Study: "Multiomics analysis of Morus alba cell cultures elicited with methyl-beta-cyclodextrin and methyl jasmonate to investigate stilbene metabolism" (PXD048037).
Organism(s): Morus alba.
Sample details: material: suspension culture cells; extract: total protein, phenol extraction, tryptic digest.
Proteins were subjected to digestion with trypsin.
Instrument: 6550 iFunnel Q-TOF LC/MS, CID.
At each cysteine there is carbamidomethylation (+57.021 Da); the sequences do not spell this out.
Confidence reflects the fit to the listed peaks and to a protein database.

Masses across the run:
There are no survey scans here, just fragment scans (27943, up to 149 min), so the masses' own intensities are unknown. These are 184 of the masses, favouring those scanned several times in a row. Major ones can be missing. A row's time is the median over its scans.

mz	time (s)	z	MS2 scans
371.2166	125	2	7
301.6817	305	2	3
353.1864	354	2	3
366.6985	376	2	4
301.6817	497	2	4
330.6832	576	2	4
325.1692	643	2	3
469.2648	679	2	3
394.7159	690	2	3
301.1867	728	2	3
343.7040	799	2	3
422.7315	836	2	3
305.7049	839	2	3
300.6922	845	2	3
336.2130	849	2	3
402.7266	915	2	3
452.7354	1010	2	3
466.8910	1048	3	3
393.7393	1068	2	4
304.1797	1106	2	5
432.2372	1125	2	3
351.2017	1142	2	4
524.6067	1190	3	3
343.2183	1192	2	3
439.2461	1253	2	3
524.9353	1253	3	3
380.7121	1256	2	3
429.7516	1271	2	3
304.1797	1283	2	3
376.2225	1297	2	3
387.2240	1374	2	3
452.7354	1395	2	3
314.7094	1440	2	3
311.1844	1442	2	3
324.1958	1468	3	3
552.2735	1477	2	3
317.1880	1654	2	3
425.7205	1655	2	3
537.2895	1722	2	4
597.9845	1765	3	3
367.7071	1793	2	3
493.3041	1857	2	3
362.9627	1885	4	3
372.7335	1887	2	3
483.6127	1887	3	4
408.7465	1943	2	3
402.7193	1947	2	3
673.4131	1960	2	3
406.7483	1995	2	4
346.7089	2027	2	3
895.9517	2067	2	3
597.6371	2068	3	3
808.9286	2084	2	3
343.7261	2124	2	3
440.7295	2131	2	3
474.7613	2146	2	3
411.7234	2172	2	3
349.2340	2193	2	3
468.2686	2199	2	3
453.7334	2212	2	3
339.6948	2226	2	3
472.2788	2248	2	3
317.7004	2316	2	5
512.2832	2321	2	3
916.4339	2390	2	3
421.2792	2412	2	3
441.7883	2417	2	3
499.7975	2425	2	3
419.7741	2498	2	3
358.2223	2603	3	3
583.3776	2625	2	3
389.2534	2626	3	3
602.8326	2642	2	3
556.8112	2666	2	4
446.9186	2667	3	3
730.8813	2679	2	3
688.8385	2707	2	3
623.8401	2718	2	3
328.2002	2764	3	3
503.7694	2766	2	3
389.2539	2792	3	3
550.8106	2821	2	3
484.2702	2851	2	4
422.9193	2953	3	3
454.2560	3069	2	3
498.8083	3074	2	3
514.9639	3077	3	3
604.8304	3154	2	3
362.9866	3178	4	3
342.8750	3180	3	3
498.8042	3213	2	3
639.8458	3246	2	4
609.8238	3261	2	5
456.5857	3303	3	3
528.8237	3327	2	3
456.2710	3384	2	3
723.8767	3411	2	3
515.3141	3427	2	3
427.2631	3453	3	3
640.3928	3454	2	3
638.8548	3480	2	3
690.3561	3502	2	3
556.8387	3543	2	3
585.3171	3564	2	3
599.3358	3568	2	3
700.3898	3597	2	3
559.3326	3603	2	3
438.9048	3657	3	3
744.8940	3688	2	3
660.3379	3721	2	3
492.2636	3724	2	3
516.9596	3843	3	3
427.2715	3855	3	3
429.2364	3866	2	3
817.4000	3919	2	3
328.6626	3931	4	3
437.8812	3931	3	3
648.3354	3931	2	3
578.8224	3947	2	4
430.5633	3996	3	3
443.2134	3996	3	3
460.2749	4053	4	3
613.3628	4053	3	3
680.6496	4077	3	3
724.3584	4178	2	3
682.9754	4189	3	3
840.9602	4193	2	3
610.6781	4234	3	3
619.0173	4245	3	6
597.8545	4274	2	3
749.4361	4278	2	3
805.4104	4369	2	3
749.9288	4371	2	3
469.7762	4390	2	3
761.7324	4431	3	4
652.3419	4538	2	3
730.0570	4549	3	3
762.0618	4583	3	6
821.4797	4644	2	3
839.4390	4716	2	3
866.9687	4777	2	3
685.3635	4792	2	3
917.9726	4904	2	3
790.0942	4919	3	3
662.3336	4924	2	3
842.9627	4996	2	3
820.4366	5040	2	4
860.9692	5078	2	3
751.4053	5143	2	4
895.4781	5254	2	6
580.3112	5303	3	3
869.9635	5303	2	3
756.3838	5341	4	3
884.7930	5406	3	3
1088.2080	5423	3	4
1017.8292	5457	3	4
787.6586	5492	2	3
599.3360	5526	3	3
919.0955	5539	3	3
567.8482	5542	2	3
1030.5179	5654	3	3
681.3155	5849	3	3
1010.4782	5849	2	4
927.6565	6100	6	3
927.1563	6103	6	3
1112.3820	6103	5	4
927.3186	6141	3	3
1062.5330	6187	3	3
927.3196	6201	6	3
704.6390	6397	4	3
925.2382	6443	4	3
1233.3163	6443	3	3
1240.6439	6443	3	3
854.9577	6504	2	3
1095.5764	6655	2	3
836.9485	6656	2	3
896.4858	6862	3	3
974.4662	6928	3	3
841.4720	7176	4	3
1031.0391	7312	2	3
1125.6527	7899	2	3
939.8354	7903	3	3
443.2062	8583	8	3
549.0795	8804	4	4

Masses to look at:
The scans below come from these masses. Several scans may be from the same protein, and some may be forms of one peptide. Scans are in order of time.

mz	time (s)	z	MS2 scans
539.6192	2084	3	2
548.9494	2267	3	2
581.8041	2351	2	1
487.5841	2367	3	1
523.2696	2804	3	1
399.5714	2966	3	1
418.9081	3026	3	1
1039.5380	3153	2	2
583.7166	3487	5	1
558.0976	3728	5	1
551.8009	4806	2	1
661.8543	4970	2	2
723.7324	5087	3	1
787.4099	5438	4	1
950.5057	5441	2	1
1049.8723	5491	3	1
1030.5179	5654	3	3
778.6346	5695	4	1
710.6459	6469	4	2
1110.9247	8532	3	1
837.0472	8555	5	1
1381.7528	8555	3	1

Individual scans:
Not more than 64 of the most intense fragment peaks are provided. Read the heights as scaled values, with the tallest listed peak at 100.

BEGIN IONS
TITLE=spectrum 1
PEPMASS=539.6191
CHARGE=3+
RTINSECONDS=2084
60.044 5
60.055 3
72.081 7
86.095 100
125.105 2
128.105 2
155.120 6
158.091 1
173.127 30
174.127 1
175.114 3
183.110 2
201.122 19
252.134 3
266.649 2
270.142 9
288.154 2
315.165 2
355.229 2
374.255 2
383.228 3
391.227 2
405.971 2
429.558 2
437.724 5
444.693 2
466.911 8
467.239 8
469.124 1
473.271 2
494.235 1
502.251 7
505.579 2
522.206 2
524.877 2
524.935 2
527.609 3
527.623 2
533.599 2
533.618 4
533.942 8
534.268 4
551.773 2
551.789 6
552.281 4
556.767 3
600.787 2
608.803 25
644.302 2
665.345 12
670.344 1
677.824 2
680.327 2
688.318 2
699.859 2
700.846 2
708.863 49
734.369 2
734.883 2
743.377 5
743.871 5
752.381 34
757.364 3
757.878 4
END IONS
Ion assignments:
y4++	266.649
y7++ +NVE	437.724
y8++ +E	502.251
y9++ +V	551.789
y10++ +N	608.803
y11++ +I	665.345
y12++ +S	708.863
y13++ +S	752.381
b2+ +LS	201.122
b3+ +S	288.154
y1-NH3+	158.091
y5-NH3+	644.302
y6-NH3+	743.377
y12-H2O++	699.859
y13-NH3++	743.871
b2-H2O+	183.110
b3-H2O+	270.142
b4-H2O+	383.228
a2+	173.127
p-H2O+++	533.618
p-NH3+++	533.942
internal-SIN	315.165
Imm-S	60.044
Imm-V	72.081
Imm-L/I	86.095
ID: LSSINVENVESNRR
Confidence: 99%
Protein: Fructose-bisphosphate aldolase (L484_013807, W9R450, Morus notabilis)

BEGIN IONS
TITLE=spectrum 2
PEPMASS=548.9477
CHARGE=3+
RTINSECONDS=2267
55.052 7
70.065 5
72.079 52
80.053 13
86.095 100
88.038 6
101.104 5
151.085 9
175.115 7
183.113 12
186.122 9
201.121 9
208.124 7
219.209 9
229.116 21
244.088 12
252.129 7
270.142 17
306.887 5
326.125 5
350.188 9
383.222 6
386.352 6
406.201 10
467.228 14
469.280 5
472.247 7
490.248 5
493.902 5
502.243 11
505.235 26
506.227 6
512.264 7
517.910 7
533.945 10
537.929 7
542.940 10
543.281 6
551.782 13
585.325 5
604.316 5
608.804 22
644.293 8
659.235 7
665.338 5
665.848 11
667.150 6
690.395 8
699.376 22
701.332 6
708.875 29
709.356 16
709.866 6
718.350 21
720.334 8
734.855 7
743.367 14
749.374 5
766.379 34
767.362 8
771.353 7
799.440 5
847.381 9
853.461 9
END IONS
Ion assignments:
y1+ +R	175.115
y4+ +ESN	505.235
y5+ +V	604.316
y6+ +N	718.350
y7+ +E	847.381
b4+	472.247
b5+ +I	585.325
b6+ +N	699.376
b6++	350.188
y6-NH3+	701.332
b9-H2O++	512.264
p-H2O+++	542.940
p-NH3+++	543.281
Imm-V	72.079
Imm-L/I	86.095
ID: [Formyl]-RLSSINVENVESNR
Confidence: 45%
Close rivals: RLSS[Formyl]INVENVESNR (20%); RLS[Formyl]SINVENVESNR (20%)
Protein: Fructose-bisphosphate aldolase (L484_013807, W9R450, Morus notabilis)

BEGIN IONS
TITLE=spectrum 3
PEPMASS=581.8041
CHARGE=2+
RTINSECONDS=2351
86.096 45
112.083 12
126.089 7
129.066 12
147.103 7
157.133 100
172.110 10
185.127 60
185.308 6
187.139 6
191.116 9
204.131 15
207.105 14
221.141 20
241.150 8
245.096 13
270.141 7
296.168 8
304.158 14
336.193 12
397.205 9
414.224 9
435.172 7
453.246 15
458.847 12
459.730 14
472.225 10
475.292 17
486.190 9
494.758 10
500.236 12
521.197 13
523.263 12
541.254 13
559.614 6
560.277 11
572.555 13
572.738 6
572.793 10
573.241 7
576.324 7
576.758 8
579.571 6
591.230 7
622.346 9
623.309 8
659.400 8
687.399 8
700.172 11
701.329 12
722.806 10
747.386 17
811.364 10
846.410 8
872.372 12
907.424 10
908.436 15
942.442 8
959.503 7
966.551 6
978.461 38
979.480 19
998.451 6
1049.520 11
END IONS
Ion assignments:
y2+ +GK	204.131
y5+ +GTI	475.292
y6+ +T	576.324
y9+ +DES	907.424
y10+ +A	978.461
y11+ +A	1049.520
b2+ +LA	185.127
b5+ +ADE	500.236
b11-H2O+	998.451
a2+	157.133
p-H2O++	572.793
Imm-L/I	86.096
ID: LAADESTGTIGK
Confidence: 99%
Protein: Fructose-bisphosphate aldolase (L484_013807, W9R450, Morus notabilis)

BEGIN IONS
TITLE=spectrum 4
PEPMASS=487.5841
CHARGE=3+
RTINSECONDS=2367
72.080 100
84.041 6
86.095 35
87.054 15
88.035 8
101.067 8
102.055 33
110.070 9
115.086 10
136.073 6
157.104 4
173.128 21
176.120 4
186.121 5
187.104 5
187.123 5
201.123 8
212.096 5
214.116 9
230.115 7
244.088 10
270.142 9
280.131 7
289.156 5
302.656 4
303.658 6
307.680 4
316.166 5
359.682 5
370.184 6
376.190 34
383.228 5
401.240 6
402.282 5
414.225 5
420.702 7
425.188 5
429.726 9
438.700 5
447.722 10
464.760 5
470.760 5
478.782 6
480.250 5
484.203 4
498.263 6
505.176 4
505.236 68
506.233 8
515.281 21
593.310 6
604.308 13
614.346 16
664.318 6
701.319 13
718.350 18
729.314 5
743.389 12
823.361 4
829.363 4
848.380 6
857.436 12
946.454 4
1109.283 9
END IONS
Ion assignments:
y2+ +NR	289.156
y3+ +S	376.190
y4+ +E	505.236
y5+ +V	604.308
y5++	302.656
y6+ +N	718.350
y6++	359.682
y8+ +VE	946.454
b2+ +LS	201.123
b4+ +SI	401.240
b5+ +N	515.281
b6+ +V	614.346
b7+ +E	743.389
b8+ +N	857.436
y6-NH3+	701.319
b3-H2O+	270.142
b4-H2O+	383.228
b5-NH3+	498.263
a2+	173.128
Imm-V	72.080
Imm-L/I	86.095
Imm-N	87.054
Imm-E	102.055
ID: LSSINVENVESNR
Confidence: 99%
Protein: Fructose-bisphosphate aldolase (L484_013807, W9R450, Morus notabilis)

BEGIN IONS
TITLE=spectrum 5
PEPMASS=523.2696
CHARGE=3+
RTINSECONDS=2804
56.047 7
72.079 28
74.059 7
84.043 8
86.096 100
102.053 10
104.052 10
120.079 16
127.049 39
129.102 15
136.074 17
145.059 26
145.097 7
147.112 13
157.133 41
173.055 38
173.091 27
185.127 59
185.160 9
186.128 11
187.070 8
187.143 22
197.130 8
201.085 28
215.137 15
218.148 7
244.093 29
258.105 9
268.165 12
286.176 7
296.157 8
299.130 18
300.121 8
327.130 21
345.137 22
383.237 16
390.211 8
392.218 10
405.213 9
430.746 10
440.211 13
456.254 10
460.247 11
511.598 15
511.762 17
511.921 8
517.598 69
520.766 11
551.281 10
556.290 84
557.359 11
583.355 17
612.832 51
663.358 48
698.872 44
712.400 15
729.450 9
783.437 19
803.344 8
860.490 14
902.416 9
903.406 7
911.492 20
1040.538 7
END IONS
Ion assignments:
y1+ +K	147.112
y1++	74.059
y3+ +HV	383.237
y5+ +SL	583.355
y6+ +E	712.400
y7+ +A	783.437
y7++	392.218
y9+ +GA	911.492
y9++	456.254
y10+ +E	1040.538
y10++	520.766
y11++ +A	556.290
y12++ +L	612.832
y13++ +T	663.358
y14++ +A	698.872
y1-H2O+	129.102
y10-H2O++	511.762
b4-NH3+	327.130
b5-NH3+	440.211
p-NH3+++	517.598
internal-AT-CO	145.097
internal-LA-CO	157.133
internal-AT	173.091
internal-LA	185.127
internal-EG	187.070
internal-TL-CO	187.143
internal-AE	201.085
internal-TL	215.137
internal-ATL-H2O	268.165
internal-ATL	286.176
Imm-V	72.079
Imm-E-H2O	84.043
Imm-L/I	86.096
ID: GNATLAEGAAESLHVK
Confidence: 90%
Protein: a variant or close relative of Fructose-bisphosphate aldolase (L484_013807, W9R450, Morus notabilis)

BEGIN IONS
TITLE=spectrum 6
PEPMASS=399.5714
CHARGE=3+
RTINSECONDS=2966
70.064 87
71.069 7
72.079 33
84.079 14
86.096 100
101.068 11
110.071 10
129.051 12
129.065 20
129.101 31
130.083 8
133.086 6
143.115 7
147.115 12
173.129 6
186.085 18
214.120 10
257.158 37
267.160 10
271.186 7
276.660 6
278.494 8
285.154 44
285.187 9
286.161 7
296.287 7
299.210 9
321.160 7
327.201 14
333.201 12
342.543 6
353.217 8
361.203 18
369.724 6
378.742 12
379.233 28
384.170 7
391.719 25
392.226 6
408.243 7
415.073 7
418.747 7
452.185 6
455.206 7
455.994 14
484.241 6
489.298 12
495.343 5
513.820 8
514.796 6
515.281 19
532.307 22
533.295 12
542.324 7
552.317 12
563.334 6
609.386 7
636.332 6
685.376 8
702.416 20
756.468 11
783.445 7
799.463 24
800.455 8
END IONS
Ion assignments:
y1+ +K	147.115
y3+ +VD	361.203
y4+ +K[Carbamyl]	532.307
y6+ +GI	702.416
y7+ +P	799.463
y11++	563.334
b2+ +AG	129.065
b3+ +G	186.085
b4+ +V	285.154
b7+ +LPG	552.317
b9++ +IK[Carbamyl]	418.747
y1-H2O+	129.101
y4-NH3+	515.281
y6-NH3+	685.376
y7-NH3++	391.719
a4+	257.158
internal-GGV	214.120
internal-GGVL	327.201
Imm-P	70.064
Imm-V	72.079
Imm-K-NH3	84.079
Imm-L/I	86.096
ID: AGGVLPGIK[Carbamyl]VDK
Confidence: 90%
Protein: Fructose-bisphosphate aldolase (L484_013807, W9R450, Morus notabilis)

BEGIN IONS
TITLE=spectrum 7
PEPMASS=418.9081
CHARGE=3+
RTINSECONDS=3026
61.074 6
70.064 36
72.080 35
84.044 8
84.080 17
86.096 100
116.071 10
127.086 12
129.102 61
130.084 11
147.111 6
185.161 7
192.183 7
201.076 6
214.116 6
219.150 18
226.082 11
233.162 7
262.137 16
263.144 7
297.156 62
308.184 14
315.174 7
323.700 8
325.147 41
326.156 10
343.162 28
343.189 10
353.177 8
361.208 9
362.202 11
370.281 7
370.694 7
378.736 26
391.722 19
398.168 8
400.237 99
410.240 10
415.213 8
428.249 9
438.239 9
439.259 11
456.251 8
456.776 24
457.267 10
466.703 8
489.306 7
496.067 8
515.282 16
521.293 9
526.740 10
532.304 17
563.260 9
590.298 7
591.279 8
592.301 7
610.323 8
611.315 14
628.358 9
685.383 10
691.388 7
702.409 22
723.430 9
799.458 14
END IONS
Ion assignments:
y1+ +K	147.111
y2+ +D	262.137
y3+ +V	361.208
y4+ +K[Carbamyl]	532.304
y6+ +GI	702.409
y7+ +P	799.458
y7++	400.237
y8++ +L	456.776
b4+	343.162
b5+ +L	456.251
b7+ +PG	610.323
y1-H2O+	129.102
y1-NH3+	130.084
y3-H2O+	343.189
y4-NH3+	515.282
y5-NH3+	628.358
y6-NH3+	685.383
y7-NH3++	391.722
b3-H2O+	226.082
b4-H2O+	325.147
b5-H2O+	438.239
b7-H2O+	592.301
a5+	428.249
internal-GGV	214.116
Imm-P	70.064
Imm-V	72.080
Imm-E-H2O	84.044
Imm-K-NH3	84.080
Imm-L/I	86.096
ID: EGGVLPGIK[Carbamyl]VDK
Confidence: 90%
Protein: a variant or close relative of Fructose-bisphosphate aldolase (L484_013807, W9R450, Morus notabilis)

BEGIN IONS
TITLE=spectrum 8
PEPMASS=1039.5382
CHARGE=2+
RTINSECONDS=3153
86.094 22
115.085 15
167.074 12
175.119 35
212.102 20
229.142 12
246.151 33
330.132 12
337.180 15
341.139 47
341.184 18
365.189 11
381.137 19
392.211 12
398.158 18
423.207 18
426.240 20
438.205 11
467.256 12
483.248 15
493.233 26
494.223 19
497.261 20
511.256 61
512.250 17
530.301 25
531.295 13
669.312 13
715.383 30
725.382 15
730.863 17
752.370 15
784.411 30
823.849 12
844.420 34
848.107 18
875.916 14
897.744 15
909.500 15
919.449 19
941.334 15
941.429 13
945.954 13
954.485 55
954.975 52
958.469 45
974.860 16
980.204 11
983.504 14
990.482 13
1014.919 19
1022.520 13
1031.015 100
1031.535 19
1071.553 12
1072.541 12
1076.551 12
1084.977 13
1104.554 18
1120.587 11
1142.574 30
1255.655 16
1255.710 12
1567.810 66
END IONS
Ion assignments:
y1+ +R	175.119
y5+	530.301
y7+ +NA	715.383
y8+ +E	844.420
y9+ +N	958.469
y10+ +I	1071.553
y11+ +A	1142.574
y12+ +L	1255.655
y15+ +PSQ	1567.810
y15++	784.411
y18++ +PNE	954.485
b5+	511.256
b11+	1120.587
y9-NH3+	941.429
y18-NH3++	945.954
b4-NH3+	365.189
b5-H2O+	493.233
b5-NH3+	494.223
b9-NH3+	919.449
b10-NH3+	990.482
p-NH3++	1031.015
internal-PN	212.102
Imm-L/I	86.094
ID: IGPNEPSQLAINENANGLAR
Confidence: 99%
Protein: Fructose-bisphosphate aldolase (L484_013807, W9R450, Morus notabilis)

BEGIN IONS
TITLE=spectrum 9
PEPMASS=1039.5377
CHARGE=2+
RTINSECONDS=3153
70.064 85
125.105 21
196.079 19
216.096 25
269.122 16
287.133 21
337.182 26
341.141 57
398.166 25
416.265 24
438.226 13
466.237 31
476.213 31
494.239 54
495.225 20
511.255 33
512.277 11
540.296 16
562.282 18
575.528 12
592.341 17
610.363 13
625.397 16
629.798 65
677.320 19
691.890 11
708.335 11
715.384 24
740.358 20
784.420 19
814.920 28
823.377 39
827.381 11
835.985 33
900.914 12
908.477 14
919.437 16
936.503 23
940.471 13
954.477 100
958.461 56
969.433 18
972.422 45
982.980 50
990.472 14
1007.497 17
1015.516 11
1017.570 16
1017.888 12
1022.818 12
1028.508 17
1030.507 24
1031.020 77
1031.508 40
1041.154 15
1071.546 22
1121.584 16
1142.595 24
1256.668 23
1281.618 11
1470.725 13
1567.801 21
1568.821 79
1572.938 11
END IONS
Same precursor as scan 8 and at about the same time. The peaks in common include scan 8's b5+, y7+, y9+, y10+, y11+, y15+, y15++ and y18++.
Ion assignments:
y4+	416.265
y7+ +NAN	715.384
y9+ +NE	958.461
y10+ +I	1071.546
y11+ +A	1142.595
y15+	1567.801
y15++	784.420
y18++ +PNE	954.477
y19++ +G	982.980
b5+	511.255
b8+ +PSQ	823.377
b10+ +LA	1007.497
y8-NH3+	827.381
y9-H2O+	940.471
b7-H2O+	677.320
b9-NH3+	919.437
b10-NH3+	990.472
p-H2O++	1030.507
p-NH3++	1031.020
internal-GPN	269.122
internal-PNE	341.141
internal-GPNE	398.166
Imm-P	70.064
ID: IGPNEPSQLAINENANGLAR
Confidence: 90%
Protein: Fructose-bisphosphate aldolase (L484_013807, W9R450, Morus notabilis)

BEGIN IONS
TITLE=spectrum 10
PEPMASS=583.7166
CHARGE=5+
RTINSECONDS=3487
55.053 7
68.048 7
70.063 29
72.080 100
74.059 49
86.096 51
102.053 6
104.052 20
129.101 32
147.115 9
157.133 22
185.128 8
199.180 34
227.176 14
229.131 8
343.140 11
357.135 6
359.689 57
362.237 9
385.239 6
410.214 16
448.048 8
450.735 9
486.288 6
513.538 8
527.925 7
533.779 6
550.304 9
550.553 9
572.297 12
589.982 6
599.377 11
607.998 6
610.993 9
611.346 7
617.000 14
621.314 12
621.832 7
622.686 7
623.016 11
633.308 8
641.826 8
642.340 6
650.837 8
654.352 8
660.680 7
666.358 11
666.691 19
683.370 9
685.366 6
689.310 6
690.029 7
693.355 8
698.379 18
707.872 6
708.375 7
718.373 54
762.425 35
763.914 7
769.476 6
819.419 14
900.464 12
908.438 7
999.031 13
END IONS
Ion assignments:
y1+ +K	147.115
y1++	74.059
y3+ +SK	362.237
y6+ +GSD	621.314
y7+ +P	718.373
y7++	359.689
y8+ +T	819.419
y8++	410.214
b2+ +AL	185.128
b8+	900.464
b8++	450.735
b12++	650.837
b14++ +LL	763.914
b17+++ +KPN	622.686
b18++ +M	999.031
b18+++	666.358
y1-H2O+	129.101
b12-H2O++	641.826
b13-H2O++	698.379
a2+	157.133
internal-LL-CO	199.180
internal-LL	227.176
internal-PNM	343.140
Imm-P	70.063
Imm-V	72.080
Imm-L/I	86.096
Imm-E	102.053
Imm-M	104.052
b17+++ M+1	623.016
b18+++ M+1	666.691
ID: ALNDHHVLLEGTLLKPNMVTPGSDSKK
Confidence: 90%
Protein: a variant or close relative of Fructose-bisphosphate aldolase (L484_013807, W9R450, Morus notabilis)

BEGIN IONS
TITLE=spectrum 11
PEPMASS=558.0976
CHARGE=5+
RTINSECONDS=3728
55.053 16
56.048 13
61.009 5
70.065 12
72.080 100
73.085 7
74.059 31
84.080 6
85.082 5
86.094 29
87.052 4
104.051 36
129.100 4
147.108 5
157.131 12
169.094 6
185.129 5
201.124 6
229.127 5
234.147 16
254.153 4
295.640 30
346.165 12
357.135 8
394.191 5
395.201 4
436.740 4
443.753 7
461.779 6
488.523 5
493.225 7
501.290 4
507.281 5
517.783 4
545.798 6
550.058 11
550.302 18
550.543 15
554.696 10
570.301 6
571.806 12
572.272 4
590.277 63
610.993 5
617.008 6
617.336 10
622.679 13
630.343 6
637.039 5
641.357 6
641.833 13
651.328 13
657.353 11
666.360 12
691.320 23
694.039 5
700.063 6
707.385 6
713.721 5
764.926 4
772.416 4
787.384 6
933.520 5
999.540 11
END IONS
Compared with scan 10, this peptide measures about 128.09 Da lighter. The peaks in common include that scan's b2+, b17+++, b18+++ and y1++. Moved by the same mass, divided by the ion's charge: scan 10's y3+ to 234.147 (y2+ here), y6+ to 493.225 (y5+ here), y7+ to 590.277 (y6+ here), y7++ to 295.640 (y6++ here), y8+ to 691.320 (y7+ here).
Ion assignments:
y1++ +K	74.059
y2+ +S	234.147
y5+ +GSD	493.225
y6+ +P	590.277
y6++	295.640
y7+ +T	691.320
y7++	346.165
b2+ +AL	185.129
b7+	787.384
b7++	394.191
b9++ +LL	507.281
b10++ +E	571.806
b13++ +GTL	707.385
b17++	933.520
b17+++	622.679
b18+++ +M	666.360
y1-H2O+	129.100
y6-H2O+	572.272
b12-H2O++	641.833
a2+	157.131
p-NH3^5	554.696
internal-VT	201.124
Imm-P	70.065
Imm-V	72.080
Imm-K-NH3	84.080
Imm-L/I	86.094
Imm-M	104.051
ID: ALNDHHVLLEGTLLKPNMVTPGSDSK
Confidence: 90%
Protein: a variant or close relative of Fructose-bisphosphate aldolase (L484_013807, W9R450, Morus notabilis)

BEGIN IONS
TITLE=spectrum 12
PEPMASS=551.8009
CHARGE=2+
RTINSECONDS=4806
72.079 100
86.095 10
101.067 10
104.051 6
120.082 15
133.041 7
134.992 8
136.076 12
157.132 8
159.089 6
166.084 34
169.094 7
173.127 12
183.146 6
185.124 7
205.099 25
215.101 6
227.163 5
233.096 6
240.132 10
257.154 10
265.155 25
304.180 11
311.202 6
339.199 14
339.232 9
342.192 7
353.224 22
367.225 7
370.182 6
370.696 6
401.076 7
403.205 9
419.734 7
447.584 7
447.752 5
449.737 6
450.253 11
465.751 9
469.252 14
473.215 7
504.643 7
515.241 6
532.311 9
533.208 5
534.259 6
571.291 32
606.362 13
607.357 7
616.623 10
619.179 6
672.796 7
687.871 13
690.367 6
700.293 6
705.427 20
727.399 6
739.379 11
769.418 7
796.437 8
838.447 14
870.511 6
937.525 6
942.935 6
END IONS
Ion assignments:
y1+ +F	166.084
y2+ +V	265.155
y5+ +PAV	532.311
y9+	870.511
b2+ +TM	233.096
b6+	571.291
b8+ +PA	739.379
b9+ +V	838.447
b10+ +V	937.525
a2+	205.099
internal-PAA	240.132
Imm-V	72.079
Imm-M	104.051
Imm-F	120.082
ID: TMPAAVPAVVF
Confidence: 95%
Protein: a variant or close relative of Fructose-bisphosphate aldolase (L484_013807, W9R450, Morus notabilis)

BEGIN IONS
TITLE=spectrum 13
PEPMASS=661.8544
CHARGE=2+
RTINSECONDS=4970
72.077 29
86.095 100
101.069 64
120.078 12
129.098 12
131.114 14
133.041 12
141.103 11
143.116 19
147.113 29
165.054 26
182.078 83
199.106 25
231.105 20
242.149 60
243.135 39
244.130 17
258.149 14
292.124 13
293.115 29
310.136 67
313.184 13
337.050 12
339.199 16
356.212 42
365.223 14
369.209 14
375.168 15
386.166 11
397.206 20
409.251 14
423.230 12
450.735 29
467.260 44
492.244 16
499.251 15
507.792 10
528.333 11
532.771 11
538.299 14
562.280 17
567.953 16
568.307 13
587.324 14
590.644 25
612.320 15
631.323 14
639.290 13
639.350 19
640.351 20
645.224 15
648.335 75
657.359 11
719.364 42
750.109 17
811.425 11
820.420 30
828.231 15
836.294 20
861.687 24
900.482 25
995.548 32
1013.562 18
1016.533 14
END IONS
Ion assignments:
y1+ +Y	182.078
y2+ +Q	310.136
y3+ +L	423.230
y6+ +PGA	648.335
y7+ +A	719.364
y8+ +T	820.420
b2+ +EL	243.135
b3+ +L	356.212
b9+	900.482
b10+ +L	1013.562
y2-NH3+	293.115
b6-H2O+	657.359
b8-H2O+	811.425
b10-H2O+	995.548
internal-LQ	242.149
internal-ALQ	313.184
internal-PGAL	339.199
internal-PGALQ	467.260
Imm-L/I	86.095
Imm-Q	101.069
Imm-F	120.078
ID: ELLFTAPGALQY
Confidence: 99%
Protein: a variant or close relative of Fructose-bisphosphate aldolase (L484_013807, W9R450, Morus notabilis)

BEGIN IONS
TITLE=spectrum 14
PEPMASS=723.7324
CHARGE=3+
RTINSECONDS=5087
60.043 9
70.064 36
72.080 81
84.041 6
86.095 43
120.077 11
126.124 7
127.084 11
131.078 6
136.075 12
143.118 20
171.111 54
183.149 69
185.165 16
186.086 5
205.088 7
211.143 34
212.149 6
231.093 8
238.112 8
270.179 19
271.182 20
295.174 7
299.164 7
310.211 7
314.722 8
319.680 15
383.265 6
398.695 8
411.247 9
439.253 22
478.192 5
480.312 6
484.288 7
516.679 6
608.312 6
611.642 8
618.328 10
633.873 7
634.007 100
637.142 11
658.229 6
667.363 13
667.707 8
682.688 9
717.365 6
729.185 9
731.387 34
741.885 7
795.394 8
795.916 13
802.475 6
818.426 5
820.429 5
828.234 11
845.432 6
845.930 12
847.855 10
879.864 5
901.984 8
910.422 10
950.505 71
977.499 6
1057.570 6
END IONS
Ion assignments:
y7+	795.394
y8+ +D	910.422
y11++ +ILV	618.328
y13++ +PE	731.387
y14++ +E	795.916
y15++ +V	845.432
y16++ +I	901.984
y17++ +P	950.505
y17+++	634.007
b2+ +GL	171.111
b3+ +V	270.179
b5+ +PI	480.312
a2+	143.118
internal-PI-CO	183.149
internal-PI	211.143
internal-LVP	310.211
internal-PIVE	439.253
internal-PEILVD	667.363
Imm-P	70.064
Imm-V	72.080
Imm-L/I	86.095
internal-PI M+1	212.149
ID: GLVPIVEPEILVDGPHDIEK
Confidence: 90%
Protein: Fructose-bisphosphate aldolase (L484_013807, W9R450, Morus notabilis)

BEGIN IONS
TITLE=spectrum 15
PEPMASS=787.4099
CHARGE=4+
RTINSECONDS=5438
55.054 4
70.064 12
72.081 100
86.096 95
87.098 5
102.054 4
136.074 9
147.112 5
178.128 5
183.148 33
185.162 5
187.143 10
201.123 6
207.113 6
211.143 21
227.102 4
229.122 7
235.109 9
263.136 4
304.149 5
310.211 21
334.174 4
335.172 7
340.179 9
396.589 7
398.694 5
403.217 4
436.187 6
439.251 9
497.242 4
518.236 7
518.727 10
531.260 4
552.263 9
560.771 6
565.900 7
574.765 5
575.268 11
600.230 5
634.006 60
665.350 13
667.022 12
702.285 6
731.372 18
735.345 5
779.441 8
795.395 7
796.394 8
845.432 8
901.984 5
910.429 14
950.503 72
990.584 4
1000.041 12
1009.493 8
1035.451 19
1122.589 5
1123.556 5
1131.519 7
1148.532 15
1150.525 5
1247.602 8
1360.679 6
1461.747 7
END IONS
Compared with scan 14, the neutral mass is about 977.44 Da heavier. Recurring here: scan 14's y7+, y8+, y13++, y15++, y16++, y17++ and y17+++. Shifted by that mass: scan 14's b2+ to 1148.532 (b10+ here), b3+ to 1247.602 (b11+ here).
Ion assignments:
y1+ +K	147.112
y7+	795.395
y8+ +D	910.429
y8+++	304.149
y9+ +V	1009.493
y10+ +L	1122.589
y13+ +PEI	1461.747
y13++	731.372
y15++ +VE	845.432
y16++ +I	901.984
y17++ +P	950.503
y17+++	634.006
y18++ +V	1000.041
y18+++	667.022
b2+ +YA	235.109
b3+ +V	334.174
b6+ +ICQ	735.345
b9+ +ENG	1035.451
b10+ +L	1148.532
b11+ +V	1247.602
b10-NH3+	1131.519
a2+	207.113
internal-PI-CO	183.148
internal-PI	211.143
internal-EP	227.102
internal-LVP	310.211
internal-PIVE	439.251
internal-PIVEPE	665.350
Imm-P	70.064
Imm-V	72.081
Imm-L/I	86.096
Imm-E	102.054
Imm-Y	136.074
ID: YAVICQENGLVPIVEPEILVDGPHDIEK
Confidence: 99%
Protein: Fructose-bisphosphate aldolase (L484_013807, W9R450, Morus notabilis)

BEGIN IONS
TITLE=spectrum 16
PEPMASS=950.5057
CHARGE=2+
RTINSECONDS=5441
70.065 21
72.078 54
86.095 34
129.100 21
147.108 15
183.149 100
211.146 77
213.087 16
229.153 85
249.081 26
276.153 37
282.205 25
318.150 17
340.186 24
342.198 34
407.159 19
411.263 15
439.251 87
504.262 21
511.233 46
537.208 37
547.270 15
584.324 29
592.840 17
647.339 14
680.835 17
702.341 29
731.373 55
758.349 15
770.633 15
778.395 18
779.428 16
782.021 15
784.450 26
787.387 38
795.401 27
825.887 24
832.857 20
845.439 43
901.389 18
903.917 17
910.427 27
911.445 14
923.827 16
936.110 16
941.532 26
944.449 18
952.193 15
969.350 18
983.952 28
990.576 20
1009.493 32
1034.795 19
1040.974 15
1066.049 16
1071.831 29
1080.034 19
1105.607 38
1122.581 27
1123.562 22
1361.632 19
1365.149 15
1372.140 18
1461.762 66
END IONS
Relative to scan 14, this peptide measures about 269.18 Da lighter. Recurring here: scan 14's y7+, y8+, y13++ and y15++.
Ion assignments:
y2+ +EK	276.153
y4+ +DI	504.262
y7+ +GPH	795.401
y8+ +D	910.427
y9+ +V	1009.493
y10+ +L	1122.581
y13+ +PEI	1461.762
y13++	731.373
y15++ +VE	845.439
b2+ +PI	211.146
b4+ +VE	439.251
b9+	990.576
b10+ +D	1105.607
y14-NH3++	787.387
b6-H2O+	647.339
a2+	183.149
internal-PEI	340.186
Imm-P	70.065
Imm-V	72.078
Imm-L/I	86.095
ID: PIVEPEILVDGPHDIEK
Confidence: 99%
Protein: Fructose-bisphosphate aldolase (L484_013807, W9R450, Morus notabilis)

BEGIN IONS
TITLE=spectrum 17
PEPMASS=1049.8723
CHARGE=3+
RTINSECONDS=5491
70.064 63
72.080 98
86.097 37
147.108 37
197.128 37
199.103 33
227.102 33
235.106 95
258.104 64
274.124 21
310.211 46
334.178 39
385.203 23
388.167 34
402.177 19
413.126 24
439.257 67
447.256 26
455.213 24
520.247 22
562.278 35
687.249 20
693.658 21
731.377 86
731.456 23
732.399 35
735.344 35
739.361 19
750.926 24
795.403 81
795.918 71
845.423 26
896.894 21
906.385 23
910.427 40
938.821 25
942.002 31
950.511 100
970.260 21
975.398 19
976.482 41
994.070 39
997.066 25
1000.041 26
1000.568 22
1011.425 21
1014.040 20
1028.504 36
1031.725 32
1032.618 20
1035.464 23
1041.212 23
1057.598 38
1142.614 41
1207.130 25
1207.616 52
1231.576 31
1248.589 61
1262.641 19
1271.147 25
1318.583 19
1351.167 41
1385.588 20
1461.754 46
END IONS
Against scan 15, the neutral mass is about 0.98 Da heavier. Shared peaks include that scan's b6+, y7+, y8+, y13+, y13++, y15++, y17++ and y18++. Moved by the same mass: that scan's b11+ to 1248.589.
Ion assignments:
y7+	795.403
y8+ +D	910.427
y13+	1461.754
y13++	731.377
y14++ +E	795.918
y15++ +V	845.423
y17++ +PI	950.511
y18++ +V	1000.041
y21++ +N[Deamidated]GL	1142.614
y22++ +E	1207.130
y23++ +Q	1271.147
y24++ +C	1351.167
b2+ +YA	235.106
b3+ +V	334.178
b4+ +I	447.256
b6+ +CQ	735.344
b11+	1248.589
y17-NH3++	942.002
y23-NH3++	1262.641
b11-NH3+	1231.576
internal-VP	197.128
internal-EP	227.102
internal-IC	274.124
internal-LVP	310.211
internal-ICQ	402.177
internal-PIVE	439.257
internal-VEPE	455.213
Imm-P	70.064
Imm-V	72.080
Imm-L/I	86.097
ID: YAVICQEN[Deamidated]GLVPIVEPEILVDGPHDIEK
Confidence: 85%
Protein: Fructose-bisphosphate aldolase (L484_013807, W9R450, Morus notabilis)

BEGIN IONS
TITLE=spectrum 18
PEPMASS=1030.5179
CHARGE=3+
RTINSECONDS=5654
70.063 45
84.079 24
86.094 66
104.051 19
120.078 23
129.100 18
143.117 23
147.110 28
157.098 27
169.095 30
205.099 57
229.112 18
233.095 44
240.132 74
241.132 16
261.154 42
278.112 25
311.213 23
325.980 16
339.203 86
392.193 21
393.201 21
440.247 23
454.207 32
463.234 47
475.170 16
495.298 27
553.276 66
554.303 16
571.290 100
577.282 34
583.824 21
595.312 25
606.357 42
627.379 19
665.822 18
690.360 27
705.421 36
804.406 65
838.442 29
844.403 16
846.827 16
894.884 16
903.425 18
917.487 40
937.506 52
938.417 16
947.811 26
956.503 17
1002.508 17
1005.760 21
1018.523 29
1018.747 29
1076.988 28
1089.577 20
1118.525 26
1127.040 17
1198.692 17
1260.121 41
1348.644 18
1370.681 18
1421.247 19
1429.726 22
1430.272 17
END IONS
Against scan 12, the neutral mass is about 1986.94 Da heavier. Shared peaks include that scan's b2+, b6+, b9+ and b10+.
Ion assignments:
y2+ +NK	261.154
y3+ +M	392.193
y4+ +A	463.234
y5+ +N	577.282
y6+ +L	690.360
y7+ +N	804.406
y8+ +L	917.487
y9+ +T	1018.523
y10+ +A	1089.577
y17++	903.425
y24++	1260.121
b2+ +TM	233.095
b6+	571.290
b9+ +PAV	838.442
b10+ +V	937.506
y12-NH3++	665.822
y18-NH3++	938.417
b5-H2O+	454.207
b6-H2O+	553.276
a2+	205.099
internal-PAA	240.132
internal-PAAV	339.203
internal-SEEE	475.170
Imm-P	70.063
Imm-K-NH3	84.079
Imm-L/I	86.094
Imm-M	104.051
Imm-F	120.078
ID: TMPAAVPAVVFLSGGQSEEEATLNLNAMNK
Confidence: 90%
Protein: a variant or close relative of Fructose-bisphosphate aldolase (L484_013807, W9R450, Morus notabilis)

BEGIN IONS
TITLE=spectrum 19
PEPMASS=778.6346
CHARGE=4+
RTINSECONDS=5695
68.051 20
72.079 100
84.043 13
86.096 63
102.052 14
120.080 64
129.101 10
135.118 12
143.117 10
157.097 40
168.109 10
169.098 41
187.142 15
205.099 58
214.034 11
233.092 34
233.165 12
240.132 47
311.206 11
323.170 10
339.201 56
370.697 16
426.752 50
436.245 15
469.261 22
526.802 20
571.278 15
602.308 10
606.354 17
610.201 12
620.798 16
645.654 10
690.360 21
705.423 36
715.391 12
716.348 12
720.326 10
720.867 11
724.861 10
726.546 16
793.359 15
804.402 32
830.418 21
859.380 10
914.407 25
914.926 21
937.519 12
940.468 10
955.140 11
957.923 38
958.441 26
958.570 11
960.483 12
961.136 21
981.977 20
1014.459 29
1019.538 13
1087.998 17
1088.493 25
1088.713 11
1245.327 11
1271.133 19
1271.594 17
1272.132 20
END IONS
Ion assignments:
y6+	690.360
y7+ +N	804.402
y11++	620.798
y14++ +SEE	793.359
y17++ +GGQ	914.407
y18++ +S	957.923
y19++ +L	1014.459
y20++ +F	1087.998
y24++	1271.133
b2+ +TM	233.092
b10+	937.519
y1-H2O+	129.101
a2+	205.099
internal-PAA	240.132
internal-PAAV	339.201
Imm-V	72.079
Imm-E-H2O	84.043
Imm-L/I	86.096
Imm-F	120.080
y20++ M+1	1088.493
ID: TMPAAVPAVVFLSGGQSEEEATLNLNAMNK plus a sodium ion in place of a proton (+21.982 Da), site not determined
Confidence: 40%
Protein: a variant or close relative of Fructose-bisphosphate aldolase (L484_013807, W9R450, Morus notabilis), if the peptide is right

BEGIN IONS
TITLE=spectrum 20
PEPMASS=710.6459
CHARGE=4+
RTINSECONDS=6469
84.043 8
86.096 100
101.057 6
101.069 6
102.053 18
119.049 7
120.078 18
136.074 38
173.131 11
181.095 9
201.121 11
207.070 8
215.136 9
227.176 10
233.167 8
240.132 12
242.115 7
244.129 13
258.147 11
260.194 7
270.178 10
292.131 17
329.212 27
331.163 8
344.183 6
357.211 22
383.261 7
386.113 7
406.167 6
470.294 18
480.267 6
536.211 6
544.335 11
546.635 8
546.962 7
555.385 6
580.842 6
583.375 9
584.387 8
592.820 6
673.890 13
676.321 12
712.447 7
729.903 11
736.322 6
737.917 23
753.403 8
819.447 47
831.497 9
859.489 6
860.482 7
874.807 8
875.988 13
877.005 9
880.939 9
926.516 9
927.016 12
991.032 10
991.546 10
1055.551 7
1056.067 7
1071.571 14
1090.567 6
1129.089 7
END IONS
Ion assignments:
y2+ +LK	260.194
y7+	831.497
y10++ +AGK	544.335
y13++ +STA	673.890
y14++ +Q	737.917
y15++ +Y	819.447
y15+++	546.635
y16++ +L	875.988
y17++ +T	926.516
y18++ +E	991.032
y19++ +E	1055.551
y20++ +F	1129.089
b2+ +LS	201.121
b3+ +G	258.147
b4+ +V	357.211
b5+ +I	470.294
b6+ +L	583.375
b8+ +FE	859.489
b3-H2O+	240.132
b7-H2O+	712.447
b10-H2O+	1071.571
a2+	173.131
a6+	555.385
internal-TL	215.136
internal-IL	227.176
internal-SGV	244.129
internal-GVI	270.178
internal-YQ	292.131
internal-STAA	331.163
internal-ETL	344.183
Imm-E-H2O	84.043
Imm-L/I	86.096
Imm-Q	101.069
Imm-Y	136.074
y17++ M+1	927.016
ID: LSGVILFEETLYQSTAAGKPFVEVLK
Confidence: 99%
Protein: Fructose-bisphosphate aldolase (L484_013807, W9R450, Morus notabilis)

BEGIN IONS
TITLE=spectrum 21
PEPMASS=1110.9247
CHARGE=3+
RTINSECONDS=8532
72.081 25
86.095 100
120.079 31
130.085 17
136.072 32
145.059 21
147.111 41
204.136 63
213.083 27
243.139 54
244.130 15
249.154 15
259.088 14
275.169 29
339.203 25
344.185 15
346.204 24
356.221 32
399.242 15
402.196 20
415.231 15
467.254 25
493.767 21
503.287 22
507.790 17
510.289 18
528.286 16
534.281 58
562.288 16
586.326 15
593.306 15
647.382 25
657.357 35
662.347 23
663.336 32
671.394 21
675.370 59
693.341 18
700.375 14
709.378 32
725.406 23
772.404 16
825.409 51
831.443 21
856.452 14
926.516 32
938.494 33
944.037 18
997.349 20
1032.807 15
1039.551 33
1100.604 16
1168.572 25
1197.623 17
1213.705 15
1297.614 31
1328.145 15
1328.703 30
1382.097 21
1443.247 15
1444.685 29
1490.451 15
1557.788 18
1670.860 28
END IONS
Ion assignments:
y1+ +K	147.111
y2+ +G	204.136
y3+ +A	275.169
y4+ +A	346.204
y6+ +ST	534.281
y7+ +Q	662.347
y8+ +Y	825.409
y9+ +L	938.494
y10+ +T	1039.551
y11+ +E	1168.572
y12+ +E	1297.614
y13+ +F	1444.685
y14+ +L	1557.788
y15+ +I	1670.860
y25++	1328.703
b2+ +EL	243.139
b3+ +L	356.221
b4+ +F	503.287
b6+ +TA	675.370
y1-NH3+	130.085
b5-H2O+	586.326
b6-H2O+	657.357
internal-SGV	244.130
internal-PGAL	339.203
Imm-V	72.081
Imm-L/I	86.095
Imm-F	120.079
ID: ELLFTAPGALQYLSGVILFEETLYQSTAAGK
Confidence: 99%
Protein: a variant or close relative of Fructose-bisphosphate aldolase (L484_013807, W9R450, Morus notabilis)

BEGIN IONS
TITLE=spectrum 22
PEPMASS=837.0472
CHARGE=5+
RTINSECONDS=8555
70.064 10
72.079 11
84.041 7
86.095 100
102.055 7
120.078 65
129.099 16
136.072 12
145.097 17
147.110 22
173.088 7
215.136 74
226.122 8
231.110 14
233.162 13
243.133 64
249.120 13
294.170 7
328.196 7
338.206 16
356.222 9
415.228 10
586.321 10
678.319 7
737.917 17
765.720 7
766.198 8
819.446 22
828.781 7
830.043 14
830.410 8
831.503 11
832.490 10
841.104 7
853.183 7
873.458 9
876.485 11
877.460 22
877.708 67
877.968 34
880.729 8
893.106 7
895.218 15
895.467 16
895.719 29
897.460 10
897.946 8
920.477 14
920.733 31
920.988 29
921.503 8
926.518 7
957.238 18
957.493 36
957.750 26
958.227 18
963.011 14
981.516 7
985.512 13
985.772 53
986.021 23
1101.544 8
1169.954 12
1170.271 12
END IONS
Ion assignments:
y1+ +K	147.110
y7+	831.503
y14++	737.917
y15++ +Y	819.446
y17++ +TL	926.518
y20+++ +FE[Cation:K]E	765.720
y22+++ +IL	841.104
b2+ +EL	243.133
b3+ +L	356.222
b3-H2O+	338.206
b5-H2O+	586.321
a1+	102.055
a2+	215.136
internal-AAGK	328.196
Imm-P	70.064
Imm-V	72.079
Imm-L/I	86.095
Imm-F	120.078
ID: ELLFTAPGALQYLSGVILFEETLYQSTAAGKPFVEVLK and a potassium ion in place of a proton (+37.956 Da), position not fixed by the fragments
Confidence: 40%
Protein: a variant or close relative of Fructose-bisphosphate aldolase (L484_013807, W9R450, Morus notabilis), if the peptide is right

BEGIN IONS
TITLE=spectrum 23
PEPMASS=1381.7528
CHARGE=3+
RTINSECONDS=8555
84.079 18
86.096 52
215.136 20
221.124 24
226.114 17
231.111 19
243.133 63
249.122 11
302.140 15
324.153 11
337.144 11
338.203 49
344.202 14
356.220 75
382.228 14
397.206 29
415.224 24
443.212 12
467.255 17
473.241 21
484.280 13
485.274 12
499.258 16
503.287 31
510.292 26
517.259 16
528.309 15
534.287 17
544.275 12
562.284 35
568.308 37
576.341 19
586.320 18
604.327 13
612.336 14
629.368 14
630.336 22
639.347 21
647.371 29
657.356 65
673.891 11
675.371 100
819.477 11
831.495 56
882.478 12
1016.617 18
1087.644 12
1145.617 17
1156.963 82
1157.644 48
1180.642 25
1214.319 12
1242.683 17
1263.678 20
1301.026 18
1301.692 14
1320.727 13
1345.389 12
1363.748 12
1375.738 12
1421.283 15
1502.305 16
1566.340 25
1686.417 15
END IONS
Against scan 21, this peptide measures about 812.48 Da heavier. Recurring here: that scan's b2+, b3+, b4+ and b6+. Moved by the same mass: that scan's y2+ to 1016.617 (y9+ here), y3+ to 1087.644 (y10+ here).
Ion assignments:
y7+	831.495
y9+ +GK	1016.617
y10+ +A	1087.644
y13++ +STA	673.891
y25++	1363.748
y31++	1686.417
b2+ +EL	243.133
b3+ +L	356.220
b4+ +F	503.287
b5+ +T	604.327
b6+ +A	675.371
b3-H2O+	338.203
b4-H2O+	485.274
b5-H2O+	586.320
b6-H2O+	657.356
b9-H2O+	882.478
a2+	215.136
a5+	576.341
p-H2O+++	1375.738
internal-FT-H2O	231.111
internal-FT	249.122
internal-PFVE	473.241
Imm-L/I	86.096
ID: ELLFTAPGALQYLSGVILFEETLYQSTAAGKPFVEVLK
Confidence: 90%
Protein: a variant or close relative of Fructose-bisphosphate aldolase (L484_013807, W9R450, Morus notabilis)

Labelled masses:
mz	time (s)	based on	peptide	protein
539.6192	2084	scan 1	LSSINVENVESNRR	Fructose-bisphosphate aldolase (W9R450)
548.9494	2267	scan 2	[Formyl]-RLSSINVENVESNR (site uncertain)	Fructose-bisphosphate aldolase (W9R450)
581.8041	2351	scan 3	LAADESTGTIGK	Fructose-bisphosphate aldolase (W9R450)
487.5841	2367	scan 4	LSSINVENVESNR	Fructose-bisphosphate aldolase (W9R450)
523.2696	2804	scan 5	GNATLAEGAAESLHVK	a variant or close relative of Fructose-bisphosphate aldolase (W9R450)
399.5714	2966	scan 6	AGGVLPGIK[Carbamyl]VDK	Fructose-bisphosphate aldolase (W9R450)
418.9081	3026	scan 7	EGGVLPGIK[Carbamyl]VDK	a variant or close relative of Fructose-bisphosphate aldolase (W9R450)
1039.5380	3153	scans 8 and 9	IGPNEPSQLAINENANGLAR	Fructose-bisphosphate aldolase (W9R450)
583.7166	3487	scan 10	ALNDHHVLLEGTLLKPNMVTPGSDSKK	a variant or close relative of Fructose-bisphosphate aldolase (W9R450)
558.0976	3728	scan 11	ALNDHHVLLEGTLLKPNMVTPGSDSK	a variant or close relative of Fructose-bisphosphate aldolase (W9R450)
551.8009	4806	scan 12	TMPAAVPAVVF	a variant or close relative of Fructose-bisphosphate aldolase (W9R450)
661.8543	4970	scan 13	ELLFTAPGALQY	a variant or close relative of Fructose-bisphosphate aldolase (W9R450)
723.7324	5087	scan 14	GLVPIVEPEILVDGPHDIEK	Fructose-bisphosphate aldolase (W9R450)
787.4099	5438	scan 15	YAVICQENGLVPIVEPEILVDGPHDIEK	Fructose-bisphosphate aldolase (W9R450)
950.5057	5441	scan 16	PIVEPEILVDGPHDIEK	Fructose-bisphosphate aldolase (W9R450)
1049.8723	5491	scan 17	YAVICQEN[Deamidated]GLVPIVEPEILVDGPHDIEK	Fructose-bisphosphate aldolase (W9R450)
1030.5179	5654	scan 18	TMPAAVPAVVFLSGGQSEEEATLNLNAMNK	a variant or close relative of Fructose-bisphosphate aldolase (W9R450)
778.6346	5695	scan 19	TMPAAVPAVVFLSGGQSEEEATLNLNAMNK, carrying a sodium ion in place of a proton (+21.982 Da) at an undetermined site (only a guess)	a variant or close relative of Fructose-bisphosphate aldolase (W9R450), if the peptide is right
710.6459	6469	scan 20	LSGVILFEETLYQSTAAGKPFVEVLK	Fructose-bisphosphate aldolase (W9R450)
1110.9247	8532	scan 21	ELLFTAPGALQYLSGVILFEETLYQSTAAGK	a variant or close relative of Fructose-bisphosphate aldolase (W9R450)
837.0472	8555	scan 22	ELLFTAPGALQYLSGVILFEETLYQSTAAGKPFVEVLK with a potassium ion in place of a proton (+37.956 Da); the site is not settled (only a guess)	a variant or close relative of Fructose-bisphosphate aldolase (W9R450), if the peptide is right
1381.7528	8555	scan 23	ELLFTAPGALQYLSGVILFEETLYQSTAAGKPFVEVLK	a variant or close relative of Fructose-bisphosphate aldolase (W9R450)

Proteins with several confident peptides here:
- Scans 1, 2, 3, 4, 5, 6, 7, 8, 9, 10, 11, 12, 13, 14, 15, 16, 17, 18, 20, 21 and 23: 19 peptides of Fructose-bisphosphate aldolase (L484_013807, W9R450, Morus notabilis) or of its close relatives. Scans 19 and 22 may belong here too.